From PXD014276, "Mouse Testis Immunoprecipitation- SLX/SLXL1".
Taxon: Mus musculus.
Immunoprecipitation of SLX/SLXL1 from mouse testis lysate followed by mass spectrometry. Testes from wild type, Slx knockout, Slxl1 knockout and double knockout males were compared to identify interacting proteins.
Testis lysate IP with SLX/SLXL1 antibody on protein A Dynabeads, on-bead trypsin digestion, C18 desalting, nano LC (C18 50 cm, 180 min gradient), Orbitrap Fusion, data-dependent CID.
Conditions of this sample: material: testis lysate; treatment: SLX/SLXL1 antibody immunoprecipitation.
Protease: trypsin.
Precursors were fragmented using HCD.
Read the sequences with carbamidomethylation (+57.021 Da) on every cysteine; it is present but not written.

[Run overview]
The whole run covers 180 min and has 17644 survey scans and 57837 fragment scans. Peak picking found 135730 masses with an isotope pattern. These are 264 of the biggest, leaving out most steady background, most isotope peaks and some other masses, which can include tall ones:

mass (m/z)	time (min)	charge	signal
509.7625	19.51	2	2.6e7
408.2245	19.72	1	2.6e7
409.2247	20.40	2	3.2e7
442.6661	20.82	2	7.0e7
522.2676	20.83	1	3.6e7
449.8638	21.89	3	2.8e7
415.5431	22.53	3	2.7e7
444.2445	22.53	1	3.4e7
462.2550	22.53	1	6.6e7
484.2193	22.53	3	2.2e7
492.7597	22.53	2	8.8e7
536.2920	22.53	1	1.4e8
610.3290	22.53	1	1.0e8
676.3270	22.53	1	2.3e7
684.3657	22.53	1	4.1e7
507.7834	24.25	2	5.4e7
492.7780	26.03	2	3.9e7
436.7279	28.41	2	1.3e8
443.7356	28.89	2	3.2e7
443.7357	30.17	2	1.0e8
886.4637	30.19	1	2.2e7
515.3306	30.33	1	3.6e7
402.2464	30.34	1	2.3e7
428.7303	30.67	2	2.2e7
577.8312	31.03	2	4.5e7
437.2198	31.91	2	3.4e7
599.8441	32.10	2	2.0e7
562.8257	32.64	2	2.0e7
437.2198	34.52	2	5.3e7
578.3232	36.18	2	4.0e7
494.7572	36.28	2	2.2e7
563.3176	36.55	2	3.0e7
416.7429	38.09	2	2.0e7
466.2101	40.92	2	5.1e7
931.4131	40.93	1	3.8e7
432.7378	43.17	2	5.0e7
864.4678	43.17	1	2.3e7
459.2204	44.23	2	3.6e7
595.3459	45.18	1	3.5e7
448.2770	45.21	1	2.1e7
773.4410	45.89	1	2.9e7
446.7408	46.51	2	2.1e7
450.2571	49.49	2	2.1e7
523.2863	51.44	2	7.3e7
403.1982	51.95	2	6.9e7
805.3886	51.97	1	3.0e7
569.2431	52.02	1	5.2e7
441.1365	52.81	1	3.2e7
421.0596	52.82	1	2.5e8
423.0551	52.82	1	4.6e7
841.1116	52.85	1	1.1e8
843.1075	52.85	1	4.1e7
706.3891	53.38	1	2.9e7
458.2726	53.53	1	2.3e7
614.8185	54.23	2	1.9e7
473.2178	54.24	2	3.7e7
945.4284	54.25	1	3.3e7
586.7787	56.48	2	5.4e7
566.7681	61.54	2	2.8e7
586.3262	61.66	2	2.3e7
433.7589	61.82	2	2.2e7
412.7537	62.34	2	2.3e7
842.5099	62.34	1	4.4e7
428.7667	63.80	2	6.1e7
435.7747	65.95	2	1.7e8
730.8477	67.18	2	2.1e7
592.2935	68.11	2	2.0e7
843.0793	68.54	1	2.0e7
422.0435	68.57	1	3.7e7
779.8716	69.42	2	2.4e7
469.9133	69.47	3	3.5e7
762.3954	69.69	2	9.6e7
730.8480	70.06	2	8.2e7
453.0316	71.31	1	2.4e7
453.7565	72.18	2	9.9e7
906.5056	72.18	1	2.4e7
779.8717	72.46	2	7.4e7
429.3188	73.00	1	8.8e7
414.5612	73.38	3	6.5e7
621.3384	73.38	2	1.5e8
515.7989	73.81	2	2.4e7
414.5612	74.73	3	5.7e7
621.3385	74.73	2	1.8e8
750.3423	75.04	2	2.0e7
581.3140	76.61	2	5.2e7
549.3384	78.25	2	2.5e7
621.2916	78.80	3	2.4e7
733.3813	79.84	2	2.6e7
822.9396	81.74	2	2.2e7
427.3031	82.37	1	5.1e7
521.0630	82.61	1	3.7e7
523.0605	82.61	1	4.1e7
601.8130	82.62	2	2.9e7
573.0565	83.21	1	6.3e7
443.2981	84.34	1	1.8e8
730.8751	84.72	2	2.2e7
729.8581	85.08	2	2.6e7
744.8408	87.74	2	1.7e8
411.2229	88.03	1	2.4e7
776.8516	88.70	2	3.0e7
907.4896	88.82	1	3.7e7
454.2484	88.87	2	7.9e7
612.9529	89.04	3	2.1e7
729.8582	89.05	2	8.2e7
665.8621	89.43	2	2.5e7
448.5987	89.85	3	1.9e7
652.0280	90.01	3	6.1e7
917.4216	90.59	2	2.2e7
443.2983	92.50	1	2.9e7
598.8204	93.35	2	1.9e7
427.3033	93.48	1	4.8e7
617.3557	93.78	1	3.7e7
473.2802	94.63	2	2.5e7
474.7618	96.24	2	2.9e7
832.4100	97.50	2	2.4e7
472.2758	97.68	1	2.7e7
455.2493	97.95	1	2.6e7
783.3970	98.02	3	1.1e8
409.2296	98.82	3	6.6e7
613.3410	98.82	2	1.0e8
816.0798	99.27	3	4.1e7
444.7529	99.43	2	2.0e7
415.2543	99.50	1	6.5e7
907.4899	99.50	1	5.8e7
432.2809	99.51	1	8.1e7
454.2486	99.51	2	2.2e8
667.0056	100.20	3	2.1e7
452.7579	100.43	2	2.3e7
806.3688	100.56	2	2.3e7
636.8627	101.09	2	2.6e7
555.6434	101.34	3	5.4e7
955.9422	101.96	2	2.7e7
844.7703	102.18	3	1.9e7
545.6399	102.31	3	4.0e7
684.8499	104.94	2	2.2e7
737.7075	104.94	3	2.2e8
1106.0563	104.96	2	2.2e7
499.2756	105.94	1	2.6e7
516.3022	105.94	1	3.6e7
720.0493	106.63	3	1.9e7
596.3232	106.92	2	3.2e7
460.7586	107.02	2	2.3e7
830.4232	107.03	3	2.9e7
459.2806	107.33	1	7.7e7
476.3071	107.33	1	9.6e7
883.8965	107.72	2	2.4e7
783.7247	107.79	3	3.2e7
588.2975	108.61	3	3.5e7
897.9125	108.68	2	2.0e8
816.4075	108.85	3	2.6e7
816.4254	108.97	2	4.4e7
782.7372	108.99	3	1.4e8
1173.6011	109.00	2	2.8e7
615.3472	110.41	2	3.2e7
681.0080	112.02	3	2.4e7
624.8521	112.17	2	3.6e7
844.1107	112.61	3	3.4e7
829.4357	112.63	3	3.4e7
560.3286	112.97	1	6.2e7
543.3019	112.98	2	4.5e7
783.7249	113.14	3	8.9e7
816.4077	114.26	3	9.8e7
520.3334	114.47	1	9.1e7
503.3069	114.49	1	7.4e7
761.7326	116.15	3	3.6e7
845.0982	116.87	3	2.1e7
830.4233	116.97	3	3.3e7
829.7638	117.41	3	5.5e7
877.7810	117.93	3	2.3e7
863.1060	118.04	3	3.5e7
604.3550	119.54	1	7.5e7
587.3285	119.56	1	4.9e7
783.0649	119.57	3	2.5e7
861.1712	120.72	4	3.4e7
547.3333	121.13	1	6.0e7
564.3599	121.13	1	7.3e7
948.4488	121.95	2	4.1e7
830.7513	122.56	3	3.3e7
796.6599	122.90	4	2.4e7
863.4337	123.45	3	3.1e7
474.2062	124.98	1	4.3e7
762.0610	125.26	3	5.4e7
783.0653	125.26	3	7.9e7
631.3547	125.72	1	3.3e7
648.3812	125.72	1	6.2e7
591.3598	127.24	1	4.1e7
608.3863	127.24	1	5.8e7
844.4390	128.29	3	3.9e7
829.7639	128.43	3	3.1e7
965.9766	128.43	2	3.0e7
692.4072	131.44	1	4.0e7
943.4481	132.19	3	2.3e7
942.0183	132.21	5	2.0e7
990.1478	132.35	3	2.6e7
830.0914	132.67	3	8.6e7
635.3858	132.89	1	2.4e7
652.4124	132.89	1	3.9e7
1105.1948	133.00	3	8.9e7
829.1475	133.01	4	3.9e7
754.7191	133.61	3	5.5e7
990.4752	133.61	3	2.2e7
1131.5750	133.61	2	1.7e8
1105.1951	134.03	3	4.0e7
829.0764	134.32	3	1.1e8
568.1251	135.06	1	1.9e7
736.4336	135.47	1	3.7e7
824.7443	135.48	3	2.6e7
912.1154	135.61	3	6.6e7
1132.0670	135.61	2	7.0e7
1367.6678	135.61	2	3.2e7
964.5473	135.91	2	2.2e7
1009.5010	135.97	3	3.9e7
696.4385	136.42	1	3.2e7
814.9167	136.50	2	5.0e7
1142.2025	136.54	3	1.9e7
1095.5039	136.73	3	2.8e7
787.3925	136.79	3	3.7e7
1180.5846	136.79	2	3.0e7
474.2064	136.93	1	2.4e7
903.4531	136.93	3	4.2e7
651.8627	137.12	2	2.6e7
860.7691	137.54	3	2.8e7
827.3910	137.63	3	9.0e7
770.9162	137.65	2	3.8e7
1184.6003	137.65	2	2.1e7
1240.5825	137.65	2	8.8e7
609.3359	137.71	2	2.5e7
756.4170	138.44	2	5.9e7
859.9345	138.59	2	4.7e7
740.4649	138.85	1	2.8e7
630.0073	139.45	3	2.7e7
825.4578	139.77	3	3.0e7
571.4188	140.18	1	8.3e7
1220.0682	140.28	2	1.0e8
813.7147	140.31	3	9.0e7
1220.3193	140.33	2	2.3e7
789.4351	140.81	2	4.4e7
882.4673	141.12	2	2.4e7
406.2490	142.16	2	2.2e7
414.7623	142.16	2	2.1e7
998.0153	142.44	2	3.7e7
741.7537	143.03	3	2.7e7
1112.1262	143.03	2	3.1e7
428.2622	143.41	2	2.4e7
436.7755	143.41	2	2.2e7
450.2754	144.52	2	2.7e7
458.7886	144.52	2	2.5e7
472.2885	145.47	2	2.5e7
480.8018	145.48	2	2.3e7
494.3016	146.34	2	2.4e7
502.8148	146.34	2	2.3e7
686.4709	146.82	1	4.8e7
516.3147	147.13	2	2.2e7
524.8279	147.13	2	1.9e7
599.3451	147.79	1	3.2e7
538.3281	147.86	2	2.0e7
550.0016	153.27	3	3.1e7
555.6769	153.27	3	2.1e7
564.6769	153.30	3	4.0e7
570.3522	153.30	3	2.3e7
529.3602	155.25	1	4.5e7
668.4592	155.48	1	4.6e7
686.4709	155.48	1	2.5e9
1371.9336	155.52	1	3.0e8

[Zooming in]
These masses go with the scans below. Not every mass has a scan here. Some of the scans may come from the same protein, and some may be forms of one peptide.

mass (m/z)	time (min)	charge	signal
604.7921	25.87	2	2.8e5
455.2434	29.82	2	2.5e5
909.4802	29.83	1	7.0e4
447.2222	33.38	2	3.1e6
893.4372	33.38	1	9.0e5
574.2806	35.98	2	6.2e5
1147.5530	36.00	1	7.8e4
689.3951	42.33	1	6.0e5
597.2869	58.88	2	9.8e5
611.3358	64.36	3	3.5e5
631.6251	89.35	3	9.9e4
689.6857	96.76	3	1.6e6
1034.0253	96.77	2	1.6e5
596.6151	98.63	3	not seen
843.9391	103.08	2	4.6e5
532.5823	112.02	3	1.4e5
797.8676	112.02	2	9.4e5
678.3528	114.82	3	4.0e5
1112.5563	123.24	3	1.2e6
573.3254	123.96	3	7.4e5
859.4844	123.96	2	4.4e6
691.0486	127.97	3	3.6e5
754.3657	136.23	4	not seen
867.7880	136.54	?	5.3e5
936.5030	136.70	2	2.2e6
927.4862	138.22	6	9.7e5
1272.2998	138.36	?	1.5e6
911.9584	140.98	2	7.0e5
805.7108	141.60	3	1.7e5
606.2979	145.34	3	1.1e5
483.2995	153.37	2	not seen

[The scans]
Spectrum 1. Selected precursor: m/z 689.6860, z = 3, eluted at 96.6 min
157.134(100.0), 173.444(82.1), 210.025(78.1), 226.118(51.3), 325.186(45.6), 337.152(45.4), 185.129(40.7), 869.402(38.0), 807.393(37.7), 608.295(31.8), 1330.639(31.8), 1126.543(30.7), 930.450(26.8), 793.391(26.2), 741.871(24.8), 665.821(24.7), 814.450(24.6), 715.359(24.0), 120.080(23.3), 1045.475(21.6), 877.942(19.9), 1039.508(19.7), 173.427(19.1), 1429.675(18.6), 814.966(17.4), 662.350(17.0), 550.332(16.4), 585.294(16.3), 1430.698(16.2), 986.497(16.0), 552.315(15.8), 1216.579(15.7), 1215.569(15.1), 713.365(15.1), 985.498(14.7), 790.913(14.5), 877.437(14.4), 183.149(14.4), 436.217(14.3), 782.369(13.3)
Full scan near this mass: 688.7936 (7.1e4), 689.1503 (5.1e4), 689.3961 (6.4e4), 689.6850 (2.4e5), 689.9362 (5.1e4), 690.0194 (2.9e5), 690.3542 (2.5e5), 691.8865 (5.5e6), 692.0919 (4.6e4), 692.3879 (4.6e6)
Ranking: {"AIEPQVVGFSGLSDDKNYK": "99%"}
Protein: BAG family molecular chaperone regulator 5 (Bag5, Q8CI32)
Annotated peaks: 120.080 = imm. F, 157.134 = a2, 185.129 = b2, 325.186 = int. PQV, 552.315 = y4, 585.294 = y16³⁺, 665.821 = y12²⁺, 715.359 = y13²⁺, 782.369 = y6, 869.402 = y7, 877.437 = y16²⁺, 877.942 = y16²⁺ iso1, 1039.508 = y9, 1126.543 = y10, 1330.639 = y12

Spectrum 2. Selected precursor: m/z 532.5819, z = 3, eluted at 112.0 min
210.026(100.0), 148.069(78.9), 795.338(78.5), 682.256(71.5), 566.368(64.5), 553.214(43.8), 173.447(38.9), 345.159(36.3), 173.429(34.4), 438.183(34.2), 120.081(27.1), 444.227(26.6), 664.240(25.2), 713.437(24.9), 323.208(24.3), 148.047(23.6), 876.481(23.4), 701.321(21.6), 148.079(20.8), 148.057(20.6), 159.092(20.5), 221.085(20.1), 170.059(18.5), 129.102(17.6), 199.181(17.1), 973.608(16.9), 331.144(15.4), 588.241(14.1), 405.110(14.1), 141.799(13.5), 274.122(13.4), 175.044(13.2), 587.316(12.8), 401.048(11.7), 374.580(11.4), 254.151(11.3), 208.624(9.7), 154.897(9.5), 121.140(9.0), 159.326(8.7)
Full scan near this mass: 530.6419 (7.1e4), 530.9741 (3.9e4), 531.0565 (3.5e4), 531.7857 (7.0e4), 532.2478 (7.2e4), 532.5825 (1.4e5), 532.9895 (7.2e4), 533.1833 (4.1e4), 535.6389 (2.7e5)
Ranking: {"ICAVQEVIEDCMK isolated at M+1": "99%"}
Protein: BAG family molecular chaperone regulator 5 (Bag5, Q8CI32)
Annotated peaks: 129.102 = y1-H2O, 274.122 = b2, 331.144 = int. CAV, 345.159 = b3, 405.110 = int. EDC, 438.183 = y3, 444.227 = b4, 553.214 = y4, 664.240 = y5-H2O, 682.256 = y5, 701.321 = b6, 795.338 = y6

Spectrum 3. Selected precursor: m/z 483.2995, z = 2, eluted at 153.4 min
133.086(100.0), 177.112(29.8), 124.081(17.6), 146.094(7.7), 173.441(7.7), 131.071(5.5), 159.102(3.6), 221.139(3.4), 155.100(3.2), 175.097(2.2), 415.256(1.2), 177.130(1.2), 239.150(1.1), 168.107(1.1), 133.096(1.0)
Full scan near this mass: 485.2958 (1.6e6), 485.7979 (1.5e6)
Ranking: {"KIEHLAVR": "60%", "another sequence or form": "40%"}
Protein: E3 SUMO-protein ligase RanBP2 (Ranbp2, Q9ERU9), if the peptide is right
Annotated peaks: -

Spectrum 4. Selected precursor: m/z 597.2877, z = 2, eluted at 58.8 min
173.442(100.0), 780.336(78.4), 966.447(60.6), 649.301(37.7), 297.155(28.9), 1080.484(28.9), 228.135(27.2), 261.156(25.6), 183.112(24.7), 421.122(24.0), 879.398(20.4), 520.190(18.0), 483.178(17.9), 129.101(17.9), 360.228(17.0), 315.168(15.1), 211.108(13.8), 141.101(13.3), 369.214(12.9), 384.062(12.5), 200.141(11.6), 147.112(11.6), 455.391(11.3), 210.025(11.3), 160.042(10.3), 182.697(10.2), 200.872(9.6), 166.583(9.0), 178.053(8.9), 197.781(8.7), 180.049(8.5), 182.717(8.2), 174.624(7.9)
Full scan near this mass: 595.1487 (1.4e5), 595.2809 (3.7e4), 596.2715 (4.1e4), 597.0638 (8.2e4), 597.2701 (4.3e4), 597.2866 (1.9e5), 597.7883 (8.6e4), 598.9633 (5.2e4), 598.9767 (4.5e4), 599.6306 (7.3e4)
Ranking: {"INSVMCEVNK": "99%"}
Protein: BAG family molecular chaperone regulator 5 (Bag5, Q8CI32)
Annotated peaks: 129.101 = y1-H2O, 147.112 = y1, 200.141 = a2, 211.108 = b2-NH3, 228.135 = b2, 261.156 = y2, 297.155 = b3-H2O, 315.168 = b3, 360.228 = y3, 421.122 = int. MCE, 520.190 = int. VMCE, 649.301 = y5, 780.336 = y6, 879.398 = y7, 966.447 = y8, 1080.484 = y9

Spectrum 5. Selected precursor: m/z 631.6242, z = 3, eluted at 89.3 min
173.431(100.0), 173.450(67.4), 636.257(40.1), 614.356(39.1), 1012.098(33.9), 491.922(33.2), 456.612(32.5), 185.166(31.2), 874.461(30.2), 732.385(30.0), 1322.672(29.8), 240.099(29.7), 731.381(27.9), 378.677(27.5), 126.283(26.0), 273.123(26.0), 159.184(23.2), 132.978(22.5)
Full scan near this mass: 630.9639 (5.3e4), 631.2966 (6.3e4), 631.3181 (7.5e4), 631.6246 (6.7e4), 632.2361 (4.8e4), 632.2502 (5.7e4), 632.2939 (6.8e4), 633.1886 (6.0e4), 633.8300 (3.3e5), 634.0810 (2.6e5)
Ranking: no reliable match

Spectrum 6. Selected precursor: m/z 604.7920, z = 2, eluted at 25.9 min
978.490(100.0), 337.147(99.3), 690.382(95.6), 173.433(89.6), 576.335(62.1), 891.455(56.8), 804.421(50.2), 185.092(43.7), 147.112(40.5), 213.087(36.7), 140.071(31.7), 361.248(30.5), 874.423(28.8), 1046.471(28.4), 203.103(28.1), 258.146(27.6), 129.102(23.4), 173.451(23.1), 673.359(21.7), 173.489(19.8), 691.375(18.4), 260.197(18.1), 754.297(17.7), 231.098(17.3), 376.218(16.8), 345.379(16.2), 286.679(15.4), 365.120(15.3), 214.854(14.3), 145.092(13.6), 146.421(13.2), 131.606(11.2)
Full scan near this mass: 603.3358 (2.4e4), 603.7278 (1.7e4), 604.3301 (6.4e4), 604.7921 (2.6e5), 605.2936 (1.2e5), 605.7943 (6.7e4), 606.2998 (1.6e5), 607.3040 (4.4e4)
Ranking: {"ETSSNNSQTLK": "99%"}
Protein: Intraflagellar transport protein 122 homolog (Ift122, Q6NWV3)
Annotated peaks: 129.102 = y1-H2O, 147.112 = y1, 203.103 = a2, 213.087 = b2-H2O, 231.098 = b2, 260.197 = y2, 361.248 = y3, 576.335 = y5, 673.359 = y6-NH3, 690.382 = y6, 804.421 = y7, 874.423 = y8-NH3, 891.455 = y8, 978.490 = y9

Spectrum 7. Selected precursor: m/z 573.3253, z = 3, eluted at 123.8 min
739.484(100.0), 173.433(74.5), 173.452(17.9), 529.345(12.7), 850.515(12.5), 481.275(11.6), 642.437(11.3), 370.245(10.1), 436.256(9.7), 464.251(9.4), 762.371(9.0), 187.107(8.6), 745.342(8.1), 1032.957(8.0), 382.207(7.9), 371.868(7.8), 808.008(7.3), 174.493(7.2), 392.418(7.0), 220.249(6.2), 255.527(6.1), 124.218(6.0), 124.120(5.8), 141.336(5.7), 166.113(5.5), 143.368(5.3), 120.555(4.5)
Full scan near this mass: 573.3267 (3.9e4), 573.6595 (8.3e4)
Ranking: {"VGPNLPDSAQPLQLLR": "90%"}
Protein: Protein chibby homolog 2 (Cby2, Q32MG2)
Annotated peaks: 370.245 = y6²⁺, 382.207 = int. GPNL, 464.251 = b5-NH3, 481.275 = b5, 529.345 = y4, 642.437 = y5, 739.484 = y6, 762.371 = b8-H2O, 850.515 = y7-NH3

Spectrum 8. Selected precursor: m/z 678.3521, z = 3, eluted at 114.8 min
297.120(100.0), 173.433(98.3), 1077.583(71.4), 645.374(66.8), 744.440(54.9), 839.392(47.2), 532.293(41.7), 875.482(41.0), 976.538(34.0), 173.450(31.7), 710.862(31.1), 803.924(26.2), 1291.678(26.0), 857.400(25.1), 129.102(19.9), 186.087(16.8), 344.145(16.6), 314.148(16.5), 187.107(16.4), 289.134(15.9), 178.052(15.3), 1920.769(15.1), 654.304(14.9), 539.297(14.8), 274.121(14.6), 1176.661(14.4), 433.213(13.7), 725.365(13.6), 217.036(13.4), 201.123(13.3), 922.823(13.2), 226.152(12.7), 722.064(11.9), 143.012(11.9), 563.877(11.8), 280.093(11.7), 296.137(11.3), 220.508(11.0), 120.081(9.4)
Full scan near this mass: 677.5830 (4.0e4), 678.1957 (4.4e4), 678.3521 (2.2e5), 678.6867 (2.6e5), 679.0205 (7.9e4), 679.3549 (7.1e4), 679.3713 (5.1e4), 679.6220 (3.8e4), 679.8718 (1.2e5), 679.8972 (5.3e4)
Ranking: {"QGQLSVEDVTTMVLCKPK": "99%"}
Protein: BBSome interacting protein 1 (Bbip1, J3QMK2)
Annotated peaks: 129.102 = y1-H2O, 186.087 = b2, 187.107 = int. SV, 201.123 = int. LS, 274.121 = int. LC, 289.134 = int. CK, 296.137 = b3-H2O, 297.120 = b3-NH3, 314.148 = b3, 344.145 = int. VED, 433.213 = int. VTTM, 532.293 = y4, 539.297 = y9²⁺, 645.374 = y5, 710.862 = y12²⁺, 744.440 = y6, 803.924 = y14²⁺, 839.392 = b8-H2O, 857.400 = b8, 875.482 = y7, 976.538 = y8, 1077.583 = y9, 1176.661 = y10, 1291.678 = y11

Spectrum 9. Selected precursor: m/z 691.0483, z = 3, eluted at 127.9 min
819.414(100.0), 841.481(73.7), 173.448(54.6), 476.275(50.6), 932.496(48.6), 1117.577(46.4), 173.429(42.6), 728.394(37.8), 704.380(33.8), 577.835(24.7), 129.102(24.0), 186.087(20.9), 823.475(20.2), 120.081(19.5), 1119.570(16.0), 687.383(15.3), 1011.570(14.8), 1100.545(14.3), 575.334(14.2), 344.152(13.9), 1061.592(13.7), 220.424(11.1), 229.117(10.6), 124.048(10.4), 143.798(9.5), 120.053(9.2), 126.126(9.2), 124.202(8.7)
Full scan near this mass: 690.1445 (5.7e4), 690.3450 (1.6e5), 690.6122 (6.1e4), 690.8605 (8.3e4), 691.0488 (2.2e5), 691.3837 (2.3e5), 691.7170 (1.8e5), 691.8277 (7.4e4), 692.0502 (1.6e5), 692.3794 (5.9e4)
Ranking: {"AKTELQGLIGQLDEVSLEK": "99%"}
Protein: BAG family molecular chaperone regulator 5 (Bag5, Q8CI32)
Annotated peaks: 129.102 = y1-H2O, 186.087 = int. QG, 229.117 = int. LD, 476.275 = y4, 575.334 = y5, 704.380 = y6, 728.394 = b7, 819.414 = y7, 823.475 = b8-H2O, 841.481 = b8, 932.496 = y8, 1011.570 = b10, 1100.545 = y10-NH3, 1117.577 = y10

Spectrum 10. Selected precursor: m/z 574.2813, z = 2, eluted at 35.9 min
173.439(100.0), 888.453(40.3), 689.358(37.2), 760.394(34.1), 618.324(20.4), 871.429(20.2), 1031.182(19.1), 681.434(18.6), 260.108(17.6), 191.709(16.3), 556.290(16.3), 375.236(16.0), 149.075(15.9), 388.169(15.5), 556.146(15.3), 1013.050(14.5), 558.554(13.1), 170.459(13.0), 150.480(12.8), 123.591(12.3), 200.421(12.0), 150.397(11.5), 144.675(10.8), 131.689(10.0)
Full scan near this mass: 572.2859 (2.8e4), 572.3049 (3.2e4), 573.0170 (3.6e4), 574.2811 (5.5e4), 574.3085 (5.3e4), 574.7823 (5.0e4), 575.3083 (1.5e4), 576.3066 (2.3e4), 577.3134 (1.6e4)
Ranking: {"MQQAAQDTVR": "99%"}
Protein: BBSome interacting protein 1 (Bbip1, J3QMK2)
Annotated peaks: 260.108 = b2, 375.236 = y3, 388.169 = b3, 618.324 = y5, 689.358 = y6, 760.394 = y7, 871.429 = y8-NH3, 888.453 = y8

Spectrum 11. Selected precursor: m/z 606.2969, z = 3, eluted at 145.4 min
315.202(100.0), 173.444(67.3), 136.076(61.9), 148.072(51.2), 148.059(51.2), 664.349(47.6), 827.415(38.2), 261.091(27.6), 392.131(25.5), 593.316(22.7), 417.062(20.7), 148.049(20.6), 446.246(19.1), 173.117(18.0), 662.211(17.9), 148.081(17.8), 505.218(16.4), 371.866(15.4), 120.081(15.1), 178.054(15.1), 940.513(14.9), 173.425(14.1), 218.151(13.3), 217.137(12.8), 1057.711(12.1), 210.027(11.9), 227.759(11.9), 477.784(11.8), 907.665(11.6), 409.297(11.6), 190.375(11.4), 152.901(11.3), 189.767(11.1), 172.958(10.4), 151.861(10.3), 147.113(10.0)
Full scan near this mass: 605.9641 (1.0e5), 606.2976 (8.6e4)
Ranking: {"MEMLIEELYAFMPAK isolated at M+1": "99%"}
Protein: Protein chibby homolog 2 (Cby2, Q32MG2)
Annotated peaks: 120.081 = imm. F, 136.076 = imm. Y, 147.113 = y1, 218.151 = y2, 261.091 = b2, 315.202 = y3, 392.131 = b3, 446.246 = y4, 505.218 = b4, 593.316 = y5, 664.349 = y6, 827.415 = y7, 940.513 = y8

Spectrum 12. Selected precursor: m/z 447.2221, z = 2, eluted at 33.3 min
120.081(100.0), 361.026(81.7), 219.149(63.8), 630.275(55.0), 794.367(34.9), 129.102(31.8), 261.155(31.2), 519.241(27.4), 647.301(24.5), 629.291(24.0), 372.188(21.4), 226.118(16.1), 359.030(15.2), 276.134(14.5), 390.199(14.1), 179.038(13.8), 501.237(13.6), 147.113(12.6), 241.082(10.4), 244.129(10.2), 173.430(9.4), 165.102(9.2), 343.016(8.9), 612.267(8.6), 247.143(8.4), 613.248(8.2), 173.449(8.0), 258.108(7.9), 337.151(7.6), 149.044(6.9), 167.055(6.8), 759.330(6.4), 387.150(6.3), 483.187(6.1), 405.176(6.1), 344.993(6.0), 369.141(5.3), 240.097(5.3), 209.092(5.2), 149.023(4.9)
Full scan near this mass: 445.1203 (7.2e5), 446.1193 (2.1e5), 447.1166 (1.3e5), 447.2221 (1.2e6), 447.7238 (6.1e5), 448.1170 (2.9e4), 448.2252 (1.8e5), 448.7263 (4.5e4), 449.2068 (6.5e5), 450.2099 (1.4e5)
Ranking: {"VFQEENK": "99%"}
Protein: Protein chibby homolog 2 (Cby2, Q32MG2)
Annotated peaks: 120.081 = imm. F, 129.102 = y1-H2O, 147.113 = y1, 219.149 = a2, 240.097 = int. QE-H2O, 244.129 = y2-NH3, 247.143 = b2, 258.108 = int. QE, 261.155 = y2, 276.134 = int. FQ, 369.141 = int. QEE-H2O, 372.188 = y3-H2O, 387.150 = int. QEE, 390.199 = y3, 405.176 = int. FQE, 519.241 = y4, 629.291 = y5-H2O, 630.275 = y5-NH3, 647.301 = y5, 794.367 = y6

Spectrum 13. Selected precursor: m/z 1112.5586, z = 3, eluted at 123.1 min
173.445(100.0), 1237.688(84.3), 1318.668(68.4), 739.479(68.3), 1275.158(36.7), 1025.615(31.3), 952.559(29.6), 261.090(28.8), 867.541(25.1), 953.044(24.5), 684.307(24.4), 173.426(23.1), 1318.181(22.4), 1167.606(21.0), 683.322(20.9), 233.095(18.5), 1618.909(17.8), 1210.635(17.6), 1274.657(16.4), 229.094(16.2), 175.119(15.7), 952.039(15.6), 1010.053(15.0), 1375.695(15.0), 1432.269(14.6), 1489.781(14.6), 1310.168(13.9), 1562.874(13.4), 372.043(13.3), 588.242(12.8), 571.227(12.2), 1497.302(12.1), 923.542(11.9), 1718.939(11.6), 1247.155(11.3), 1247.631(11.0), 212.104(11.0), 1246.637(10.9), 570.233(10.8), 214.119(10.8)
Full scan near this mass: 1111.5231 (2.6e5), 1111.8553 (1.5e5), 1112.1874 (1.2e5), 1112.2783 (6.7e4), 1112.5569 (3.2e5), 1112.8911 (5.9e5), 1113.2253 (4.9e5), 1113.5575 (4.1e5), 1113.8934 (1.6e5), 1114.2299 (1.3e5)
Ranking: {"EMVNNLSGASGEEDGKVGPNLPDSAQPLQLLR": "90%"}
Protein: Protein chibby homolog 2 (Cby2, Q32MG2)
Annotated peaks: 175.119 = y1, 212.104 = int. PN, 214.119 = int. VN, 229.094 = int. NN, 233.095 = a2, 261.090 = b2, 570.233 = b5-H2O, 571.227 = b5-NH3, 588.242 = b5, 683.322 = b6-H2O, 684.307 = b6-NH3, 739.479 = y6, 867.541 = y7, 923.542 = y17²⁺, 952.039 = y18²⁺, 1025.615 = y9, 1210.635 = y23²⁺, 1237.688 = y11, 1274.657 = y25²⁺, 1275.158 = y25²⁺ iso1, 1318.181 = y26²⁺, 1618.909 = y15

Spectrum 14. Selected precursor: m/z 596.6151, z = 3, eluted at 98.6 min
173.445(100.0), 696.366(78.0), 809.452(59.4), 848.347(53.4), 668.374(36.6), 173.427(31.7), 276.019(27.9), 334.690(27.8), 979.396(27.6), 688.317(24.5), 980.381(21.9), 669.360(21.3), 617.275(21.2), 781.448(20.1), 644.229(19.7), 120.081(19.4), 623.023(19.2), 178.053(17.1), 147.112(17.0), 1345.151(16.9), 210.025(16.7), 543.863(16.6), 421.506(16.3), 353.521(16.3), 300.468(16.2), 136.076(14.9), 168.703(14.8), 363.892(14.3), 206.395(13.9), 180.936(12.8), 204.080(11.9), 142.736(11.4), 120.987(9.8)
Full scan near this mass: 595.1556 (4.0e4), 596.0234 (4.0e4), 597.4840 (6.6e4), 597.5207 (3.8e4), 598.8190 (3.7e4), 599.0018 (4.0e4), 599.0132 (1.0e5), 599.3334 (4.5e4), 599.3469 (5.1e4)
Ranking: {"AEREPLLMCACYFK": "90%"}
Protein: Intraflagellar transport protein 122 homolog (Ift122, Q6NWV3)
Annotated peaks: 120.081 = imm. F, 136.076 = imm. Y, 147.112 = y1, 617.275 = y4, 668.374 = a6, 688.317 = y5, 696.366 = b6, 809.452 = b7, 848.347 = y6, 979.396 = y7

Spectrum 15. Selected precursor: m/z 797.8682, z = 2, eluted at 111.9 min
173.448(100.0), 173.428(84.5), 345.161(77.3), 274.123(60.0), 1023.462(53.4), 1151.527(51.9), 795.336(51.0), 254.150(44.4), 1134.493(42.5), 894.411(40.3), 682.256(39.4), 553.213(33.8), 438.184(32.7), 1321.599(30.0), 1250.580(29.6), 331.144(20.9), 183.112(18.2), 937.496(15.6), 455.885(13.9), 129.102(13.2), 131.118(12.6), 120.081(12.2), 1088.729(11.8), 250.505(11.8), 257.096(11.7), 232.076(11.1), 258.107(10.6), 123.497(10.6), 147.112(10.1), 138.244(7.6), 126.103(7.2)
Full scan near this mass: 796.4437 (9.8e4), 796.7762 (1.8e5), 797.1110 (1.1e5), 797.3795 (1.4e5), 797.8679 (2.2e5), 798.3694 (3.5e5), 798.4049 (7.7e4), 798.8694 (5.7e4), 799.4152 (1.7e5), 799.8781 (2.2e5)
Ranking: {"ICAVQEVIEDCMK": "99%"}
Protein: BAG family molecular chaperone regulator 5 (Bag5, Q8CI32)
Annotated peaks: 129.102 = y1-H2O, 147.112 = y1, 232.076 = int. CA, 258.107 = int. QE, 274.123 = b2, 331.144 = int. CAV, 345.161 = b3, 438.184 = y3, 553.213 = y4, 682.256 = y5, 795.336 = y6, 894.411 = y7, 1023.462 = y8, 1134.493 = y9-NH3, 1151.527 = y9, 1250.580 = y10, 1321.599 = y11

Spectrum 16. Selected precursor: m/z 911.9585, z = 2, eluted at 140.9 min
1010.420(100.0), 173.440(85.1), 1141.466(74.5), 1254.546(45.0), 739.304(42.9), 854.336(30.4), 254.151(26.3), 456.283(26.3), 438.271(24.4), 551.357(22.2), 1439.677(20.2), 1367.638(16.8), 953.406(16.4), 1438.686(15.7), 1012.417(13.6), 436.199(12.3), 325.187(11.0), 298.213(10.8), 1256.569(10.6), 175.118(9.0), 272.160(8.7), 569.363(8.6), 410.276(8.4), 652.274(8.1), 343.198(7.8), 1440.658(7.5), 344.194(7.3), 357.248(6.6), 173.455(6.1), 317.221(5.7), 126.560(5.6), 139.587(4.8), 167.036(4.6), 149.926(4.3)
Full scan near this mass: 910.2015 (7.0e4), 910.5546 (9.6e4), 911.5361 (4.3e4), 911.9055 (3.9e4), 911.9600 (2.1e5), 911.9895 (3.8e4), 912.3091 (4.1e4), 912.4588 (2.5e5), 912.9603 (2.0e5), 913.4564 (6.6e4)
Ranking: {"GTLIALLMGVDSSETCR": "99%"}
Protein: BAG family molecular chaperone regulator 5 (Bag5, Q8CI32)
Annotated peaks: 175.118 = y1, 254.151 = b3-H2O, 272.160 = b3, 298.213 = int. LIA, 436.199 = y3, 438.271 = b5-H2O, 456.283 = b5, 551.357 = b6-H2O, 569.363 = b6, 652.274 = y5, 739.304 = y6, 854.336 = y7, 953.406 = y8, 1010.420 = y9, 1141.466 = y10, 1254.546 = y11, 1367.638 = y12, 1438.686 = y13, 1439.677 = y13 iso1

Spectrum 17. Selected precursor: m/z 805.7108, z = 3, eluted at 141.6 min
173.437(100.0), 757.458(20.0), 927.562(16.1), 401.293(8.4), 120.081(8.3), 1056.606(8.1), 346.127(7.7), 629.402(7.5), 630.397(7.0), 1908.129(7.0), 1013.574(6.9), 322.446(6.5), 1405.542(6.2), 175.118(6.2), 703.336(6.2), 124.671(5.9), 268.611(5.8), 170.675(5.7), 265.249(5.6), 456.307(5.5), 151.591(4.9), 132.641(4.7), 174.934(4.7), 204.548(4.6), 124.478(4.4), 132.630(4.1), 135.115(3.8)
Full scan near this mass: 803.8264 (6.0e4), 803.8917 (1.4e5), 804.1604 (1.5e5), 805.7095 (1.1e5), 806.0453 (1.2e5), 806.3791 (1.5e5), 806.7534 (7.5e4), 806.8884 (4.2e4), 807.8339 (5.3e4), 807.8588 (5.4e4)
Ranking: {"YSGGNCVTDEFEEGIQDIILR": "90%"}
Protein: BAG family molecular chaperone regulator 5 (Bag5, Q8CI32)
Annotated peaks: 120.081 = imm. F, 175.118 = y1, 346.127 = int. TDE, 401.293 = y3, 629.402 = y5, 703.336 = y18³⁺, 757.458 = y6, 927.562 = y8, 1056.606 = y9

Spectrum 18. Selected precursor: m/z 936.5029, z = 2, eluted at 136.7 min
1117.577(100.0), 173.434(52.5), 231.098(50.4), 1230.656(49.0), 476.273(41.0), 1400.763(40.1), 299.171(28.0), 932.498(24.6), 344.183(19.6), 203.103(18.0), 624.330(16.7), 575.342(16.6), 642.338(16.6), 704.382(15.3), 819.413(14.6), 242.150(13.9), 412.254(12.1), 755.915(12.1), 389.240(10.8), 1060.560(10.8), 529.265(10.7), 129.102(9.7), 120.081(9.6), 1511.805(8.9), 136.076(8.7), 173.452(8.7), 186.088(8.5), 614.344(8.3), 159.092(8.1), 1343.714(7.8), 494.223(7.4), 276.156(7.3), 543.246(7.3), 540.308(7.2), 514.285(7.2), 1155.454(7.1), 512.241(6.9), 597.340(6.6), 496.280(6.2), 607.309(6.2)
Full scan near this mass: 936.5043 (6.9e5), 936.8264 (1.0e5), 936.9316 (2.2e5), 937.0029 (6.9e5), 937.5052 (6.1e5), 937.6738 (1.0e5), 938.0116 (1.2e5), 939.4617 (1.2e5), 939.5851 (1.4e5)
Relative to scan 9, this peptide measures about 199.13 Da lighter. Shared peaks include scan 9's y4, y5, y6, y7, y8 and y10. Shifted by that mass: scan 9's b7 to 529.265 (b5 here).
Ranking: {"TELQGLIGQLDEVSLEK": "99%"}
Protein: BAG family molecular chaperone regulator 5 (Bag5, Q8CI32)
Annotated peaks: 129.102 = y1-H2O, 186.088 = int. QG, 203.103 = a2, 231.098 = b2, 242.150 = int. LQ, 276.156 = y2, 299.171 = int. LQG, 344.183 = b3, 389.240 = y3, 412.254 = int. LQGL, 476.273 = y4, 512.241 = b5-NH3, 529.265 = b5, 575.342 = y5, 624.330 = b6-H2O, 704.382 = y6, 755.915 = y14-H2O²⁺, 819.413 = y7, 932.498 = y8, 1060.560 = y9, 1117.577 = y10, 1230.656 = y11, 1400.763 = y13, 1511.805 = y14-NH3

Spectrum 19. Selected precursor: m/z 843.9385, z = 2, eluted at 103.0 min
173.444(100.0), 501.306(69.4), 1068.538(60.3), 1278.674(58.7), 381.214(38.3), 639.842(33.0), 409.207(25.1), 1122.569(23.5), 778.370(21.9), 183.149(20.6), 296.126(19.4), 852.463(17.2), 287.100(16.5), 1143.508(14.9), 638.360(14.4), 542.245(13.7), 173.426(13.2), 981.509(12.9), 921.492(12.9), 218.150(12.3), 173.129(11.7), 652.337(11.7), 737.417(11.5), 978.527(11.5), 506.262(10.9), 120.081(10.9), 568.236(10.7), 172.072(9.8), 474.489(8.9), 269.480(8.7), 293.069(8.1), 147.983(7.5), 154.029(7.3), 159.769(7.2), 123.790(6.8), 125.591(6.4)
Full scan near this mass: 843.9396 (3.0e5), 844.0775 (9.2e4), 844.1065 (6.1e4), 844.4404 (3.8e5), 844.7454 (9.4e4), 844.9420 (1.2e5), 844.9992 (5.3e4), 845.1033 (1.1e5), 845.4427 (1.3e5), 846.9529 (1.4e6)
Ranking: {"(pyro)-QPSLPLSEDVHPSVAK": "99%"}
Protein: BAG family molecular chaperone regulator 5 (Bag5, Q8CI32)
Annotated peaks: 218.150 = y2, 296.126 = b3, 381.214 = a4, 409.207 = b4, 501.306 = y5, 506.262 = b5, 542.245 = int. PLSED, 638.360 = y6, 639.842 = y12²⁺, 852.463 = y8, 981.509 = y9, 1068.538 = y10, 1278.674 = y12

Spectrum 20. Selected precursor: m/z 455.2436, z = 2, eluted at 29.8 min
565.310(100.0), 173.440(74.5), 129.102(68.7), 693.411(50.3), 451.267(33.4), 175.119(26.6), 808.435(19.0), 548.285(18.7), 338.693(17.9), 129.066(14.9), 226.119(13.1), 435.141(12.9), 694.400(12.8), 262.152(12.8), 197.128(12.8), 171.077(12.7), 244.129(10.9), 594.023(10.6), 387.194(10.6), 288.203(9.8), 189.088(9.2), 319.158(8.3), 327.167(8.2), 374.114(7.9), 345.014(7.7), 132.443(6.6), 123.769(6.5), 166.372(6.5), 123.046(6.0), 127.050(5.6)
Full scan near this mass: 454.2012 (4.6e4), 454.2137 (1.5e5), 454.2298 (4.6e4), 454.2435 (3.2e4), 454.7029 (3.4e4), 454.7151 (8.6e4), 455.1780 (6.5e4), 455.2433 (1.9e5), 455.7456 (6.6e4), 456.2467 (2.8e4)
Ranking: {"TDKNYIR": "99%"}
Protein: BAG family molecular chaperone regulator 5 (Bag5, Q8CI32)
Annotated peaks: 175.119 = y1, 189.088 = a2, 244.129 = int. DK, 288.203 = y2, 327.167 = b3-H2O, 338.693 = y5-NH3²⁺, 451.267 = y3, 548.285 = y4-NH3, 565.310 = y4, 693.411 = y5, 808.435 = y6

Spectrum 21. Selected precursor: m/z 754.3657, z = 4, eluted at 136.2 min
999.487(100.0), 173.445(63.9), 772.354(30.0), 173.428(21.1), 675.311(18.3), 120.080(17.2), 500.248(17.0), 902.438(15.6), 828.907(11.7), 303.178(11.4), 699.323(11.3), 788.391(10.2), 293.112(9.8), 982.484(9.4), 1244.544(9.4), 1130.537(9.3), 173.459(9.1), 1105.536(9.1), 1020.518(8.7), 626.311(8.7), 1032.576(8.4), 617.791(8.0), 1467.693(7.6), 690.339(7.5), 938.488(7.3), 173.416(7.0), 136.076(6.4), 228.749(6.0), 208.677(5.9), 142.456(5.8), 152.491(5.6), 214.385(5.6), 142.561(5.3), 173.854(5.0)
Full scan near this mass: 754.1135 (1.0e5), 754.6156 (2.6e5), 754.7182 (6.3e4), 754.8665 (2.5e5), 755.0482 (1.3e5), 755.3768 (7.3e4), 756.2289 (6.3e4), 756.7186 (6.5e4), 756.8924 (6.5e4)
Ranking: {"DLHRQFPFHEMFAARGGHGQQDLYR isolated at M+1": "40%", "another sequence or form": "60%"}
Protein: TBC1 domain family member 10B (Tbc1d10b, Q8BHL3), if the peptide is right
Annotated peaks: 120.080 = imm. F, 136.076 = imm. Y, 788.391 = y14²⁺, 828.907 = b13²⁺, 999.487 = b17²⁺, 1130.537 = y10

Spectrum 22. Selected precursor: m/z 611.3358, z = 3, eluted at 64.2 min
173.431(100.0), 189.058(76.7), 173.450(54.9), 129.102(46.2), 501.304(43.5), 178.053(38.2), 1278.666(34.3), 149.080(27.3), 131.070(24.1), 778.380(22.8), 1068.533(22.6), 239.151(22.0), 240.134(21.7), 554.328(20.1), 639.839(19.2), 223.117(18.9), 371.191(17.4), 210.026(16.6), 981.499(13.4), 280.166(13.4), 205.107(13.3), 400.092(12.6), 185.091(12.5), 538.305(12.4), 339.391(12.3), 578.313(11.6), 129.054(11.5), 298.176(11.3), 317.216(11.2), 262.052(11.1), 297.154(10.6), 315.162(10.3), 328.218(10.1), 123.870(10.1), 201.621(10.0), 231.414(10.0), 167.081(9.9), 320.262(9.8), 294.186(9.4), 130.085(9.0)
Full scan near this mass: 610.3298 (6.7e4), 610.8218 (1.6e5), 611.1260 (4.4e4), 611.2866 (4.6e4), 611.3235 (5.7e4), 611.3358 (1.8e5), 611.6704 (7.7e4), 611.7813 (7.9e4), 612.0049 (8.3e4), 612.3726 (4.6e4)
Compared with scan 19, this peptide measures about 145.12 Da heavier. Recurring here: that scan's y5, y9, y10, y12 and y12²⁺. Moved by the same mass: that scan's b4 to 554.328 (b5 here).
Ranking: {"KQPSLPLSEDVHPSVAK": "90%"}
Protein: BAG family molecular chaperone regulator 5 (Bag5, Q8CI32)
Annotated peaks: 129.102 = y1-H2O, 130.085 = y1-NH3, 239.151 = b2-H2O, 240.134 = b2-NH3, 280.166 = int. PSL-H2O, 298.176 = int. PSL, 317.216 = y3, 501.304 = y5, 554.328 = b5, 639.839 = y12²⁺, 981.499 = y9, 1068.533 = y10, 1278.666 = y12

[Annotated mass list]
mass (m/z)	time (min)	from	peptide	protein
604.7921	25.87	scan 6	ETSSNNSQTLK	Ift122
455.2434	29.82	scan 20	TDKNYIR	Bag5
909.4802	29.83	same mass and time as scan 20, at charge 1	TDKNYIR	Bag5
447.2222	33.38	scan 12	VFQEENK	Cby2
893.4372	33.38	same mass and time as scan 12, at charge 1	VFQEENK	Cby2
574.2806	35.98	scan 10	MQQAAQDTVR	Bbip1
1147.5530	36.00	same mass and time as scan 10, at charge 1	MQQAAQDTVR	Bbip1
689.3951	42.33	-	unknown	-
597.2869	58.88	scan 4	INSVMCEVNK	Bag5
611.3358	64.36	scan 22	KQPSLPLSEDVHPSVAK	Bag5
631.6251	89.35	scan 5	unknown	-
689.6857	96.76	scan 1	AIEPQVVGFSGLSDDKNYK	Bag5
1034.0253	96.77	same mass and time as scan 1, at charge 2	AIEPQVVGFSGLSDDKNYK	Bag5
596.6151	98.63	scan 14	AEREPLLMCACYFK	Ift122
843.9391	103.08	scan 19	(pyro)-QPSLPLSEDVHPSVAK	Bag5
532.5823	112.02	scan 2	ICAVQEVIEDCMK isolated at M+1	Bag5
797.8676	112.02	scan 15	ICAVQEVIEDCMK	Bag5
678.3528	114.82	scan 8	QGQLSVEDVTTMVLCKPK	Bbip1
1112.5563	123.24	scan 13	EMVNNLSGASGEEDGKVGPNLPDSAQPLQLLR	Cby2
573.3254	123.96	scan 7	VGPNLPDSAQPLQLLR	Cby2
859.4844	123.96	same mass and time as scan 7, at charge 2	VGPNLPDSAQPLQLLR	Cby2
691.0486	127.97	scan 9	AKTELQGLIGQLDEVSLEK	Bag5
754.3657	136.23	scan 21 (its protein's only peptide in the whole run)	DLHRQFPFHEMFAARGGHGQQDLYR isolated at M+1 (only a guess)	Tbc1d10b, if the peptide is right (rests on one peptide)
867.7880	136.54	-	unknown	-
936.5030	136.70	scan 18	TELQGLIGQLDEVSLEK	Bag5
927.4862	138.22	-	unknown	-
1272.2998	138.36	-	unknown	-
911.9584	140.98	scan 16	GTLIALLMGVDSSETCR	Bag5
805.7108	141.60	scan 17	YSGGNCVTDEFEEGIQDIILR	Bag5
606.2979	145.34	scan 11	MEMLIEELYAFMPAK isolated at M+1	Cby2
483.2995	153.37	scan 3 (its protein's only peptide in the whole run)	KIEHLAVR (uncertain)	Ranbp2, if the peptide is right (rests on one peptide)

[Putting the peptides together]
- Scans 1, 2, 4, 9, 15, 16, 17, 18, 19, 20 and 22: 10 peptides of BAG family molecular chaperone regulator 5 (Bag5, Q8CI32). These scans cover residues 22-40, 113-133, 156-195, 198-214, 306-324 and 391-397 of its 447 residues.
- Scans 6 and 14: 2 peptides of Intraflagellar transport protein 122 homolog (Ift122, Q6NWV3). These scans cover residues 744-757 and 1067-1077 of its 1182 residues.
- Scans 7, 11, 12 and 13: 4 peptides of Protein chibby homolog 2 (Cby2, Q32MG2). These scans cover residues 326-357, 389-395 and 421-435 of its 446 residues.
- Scans 8 and 10: 2 peptides of BBSome interacting protein 1 (Bbip1, J3QMK2). These scans cover residues 15-32 and 47-56 of its 67 residues.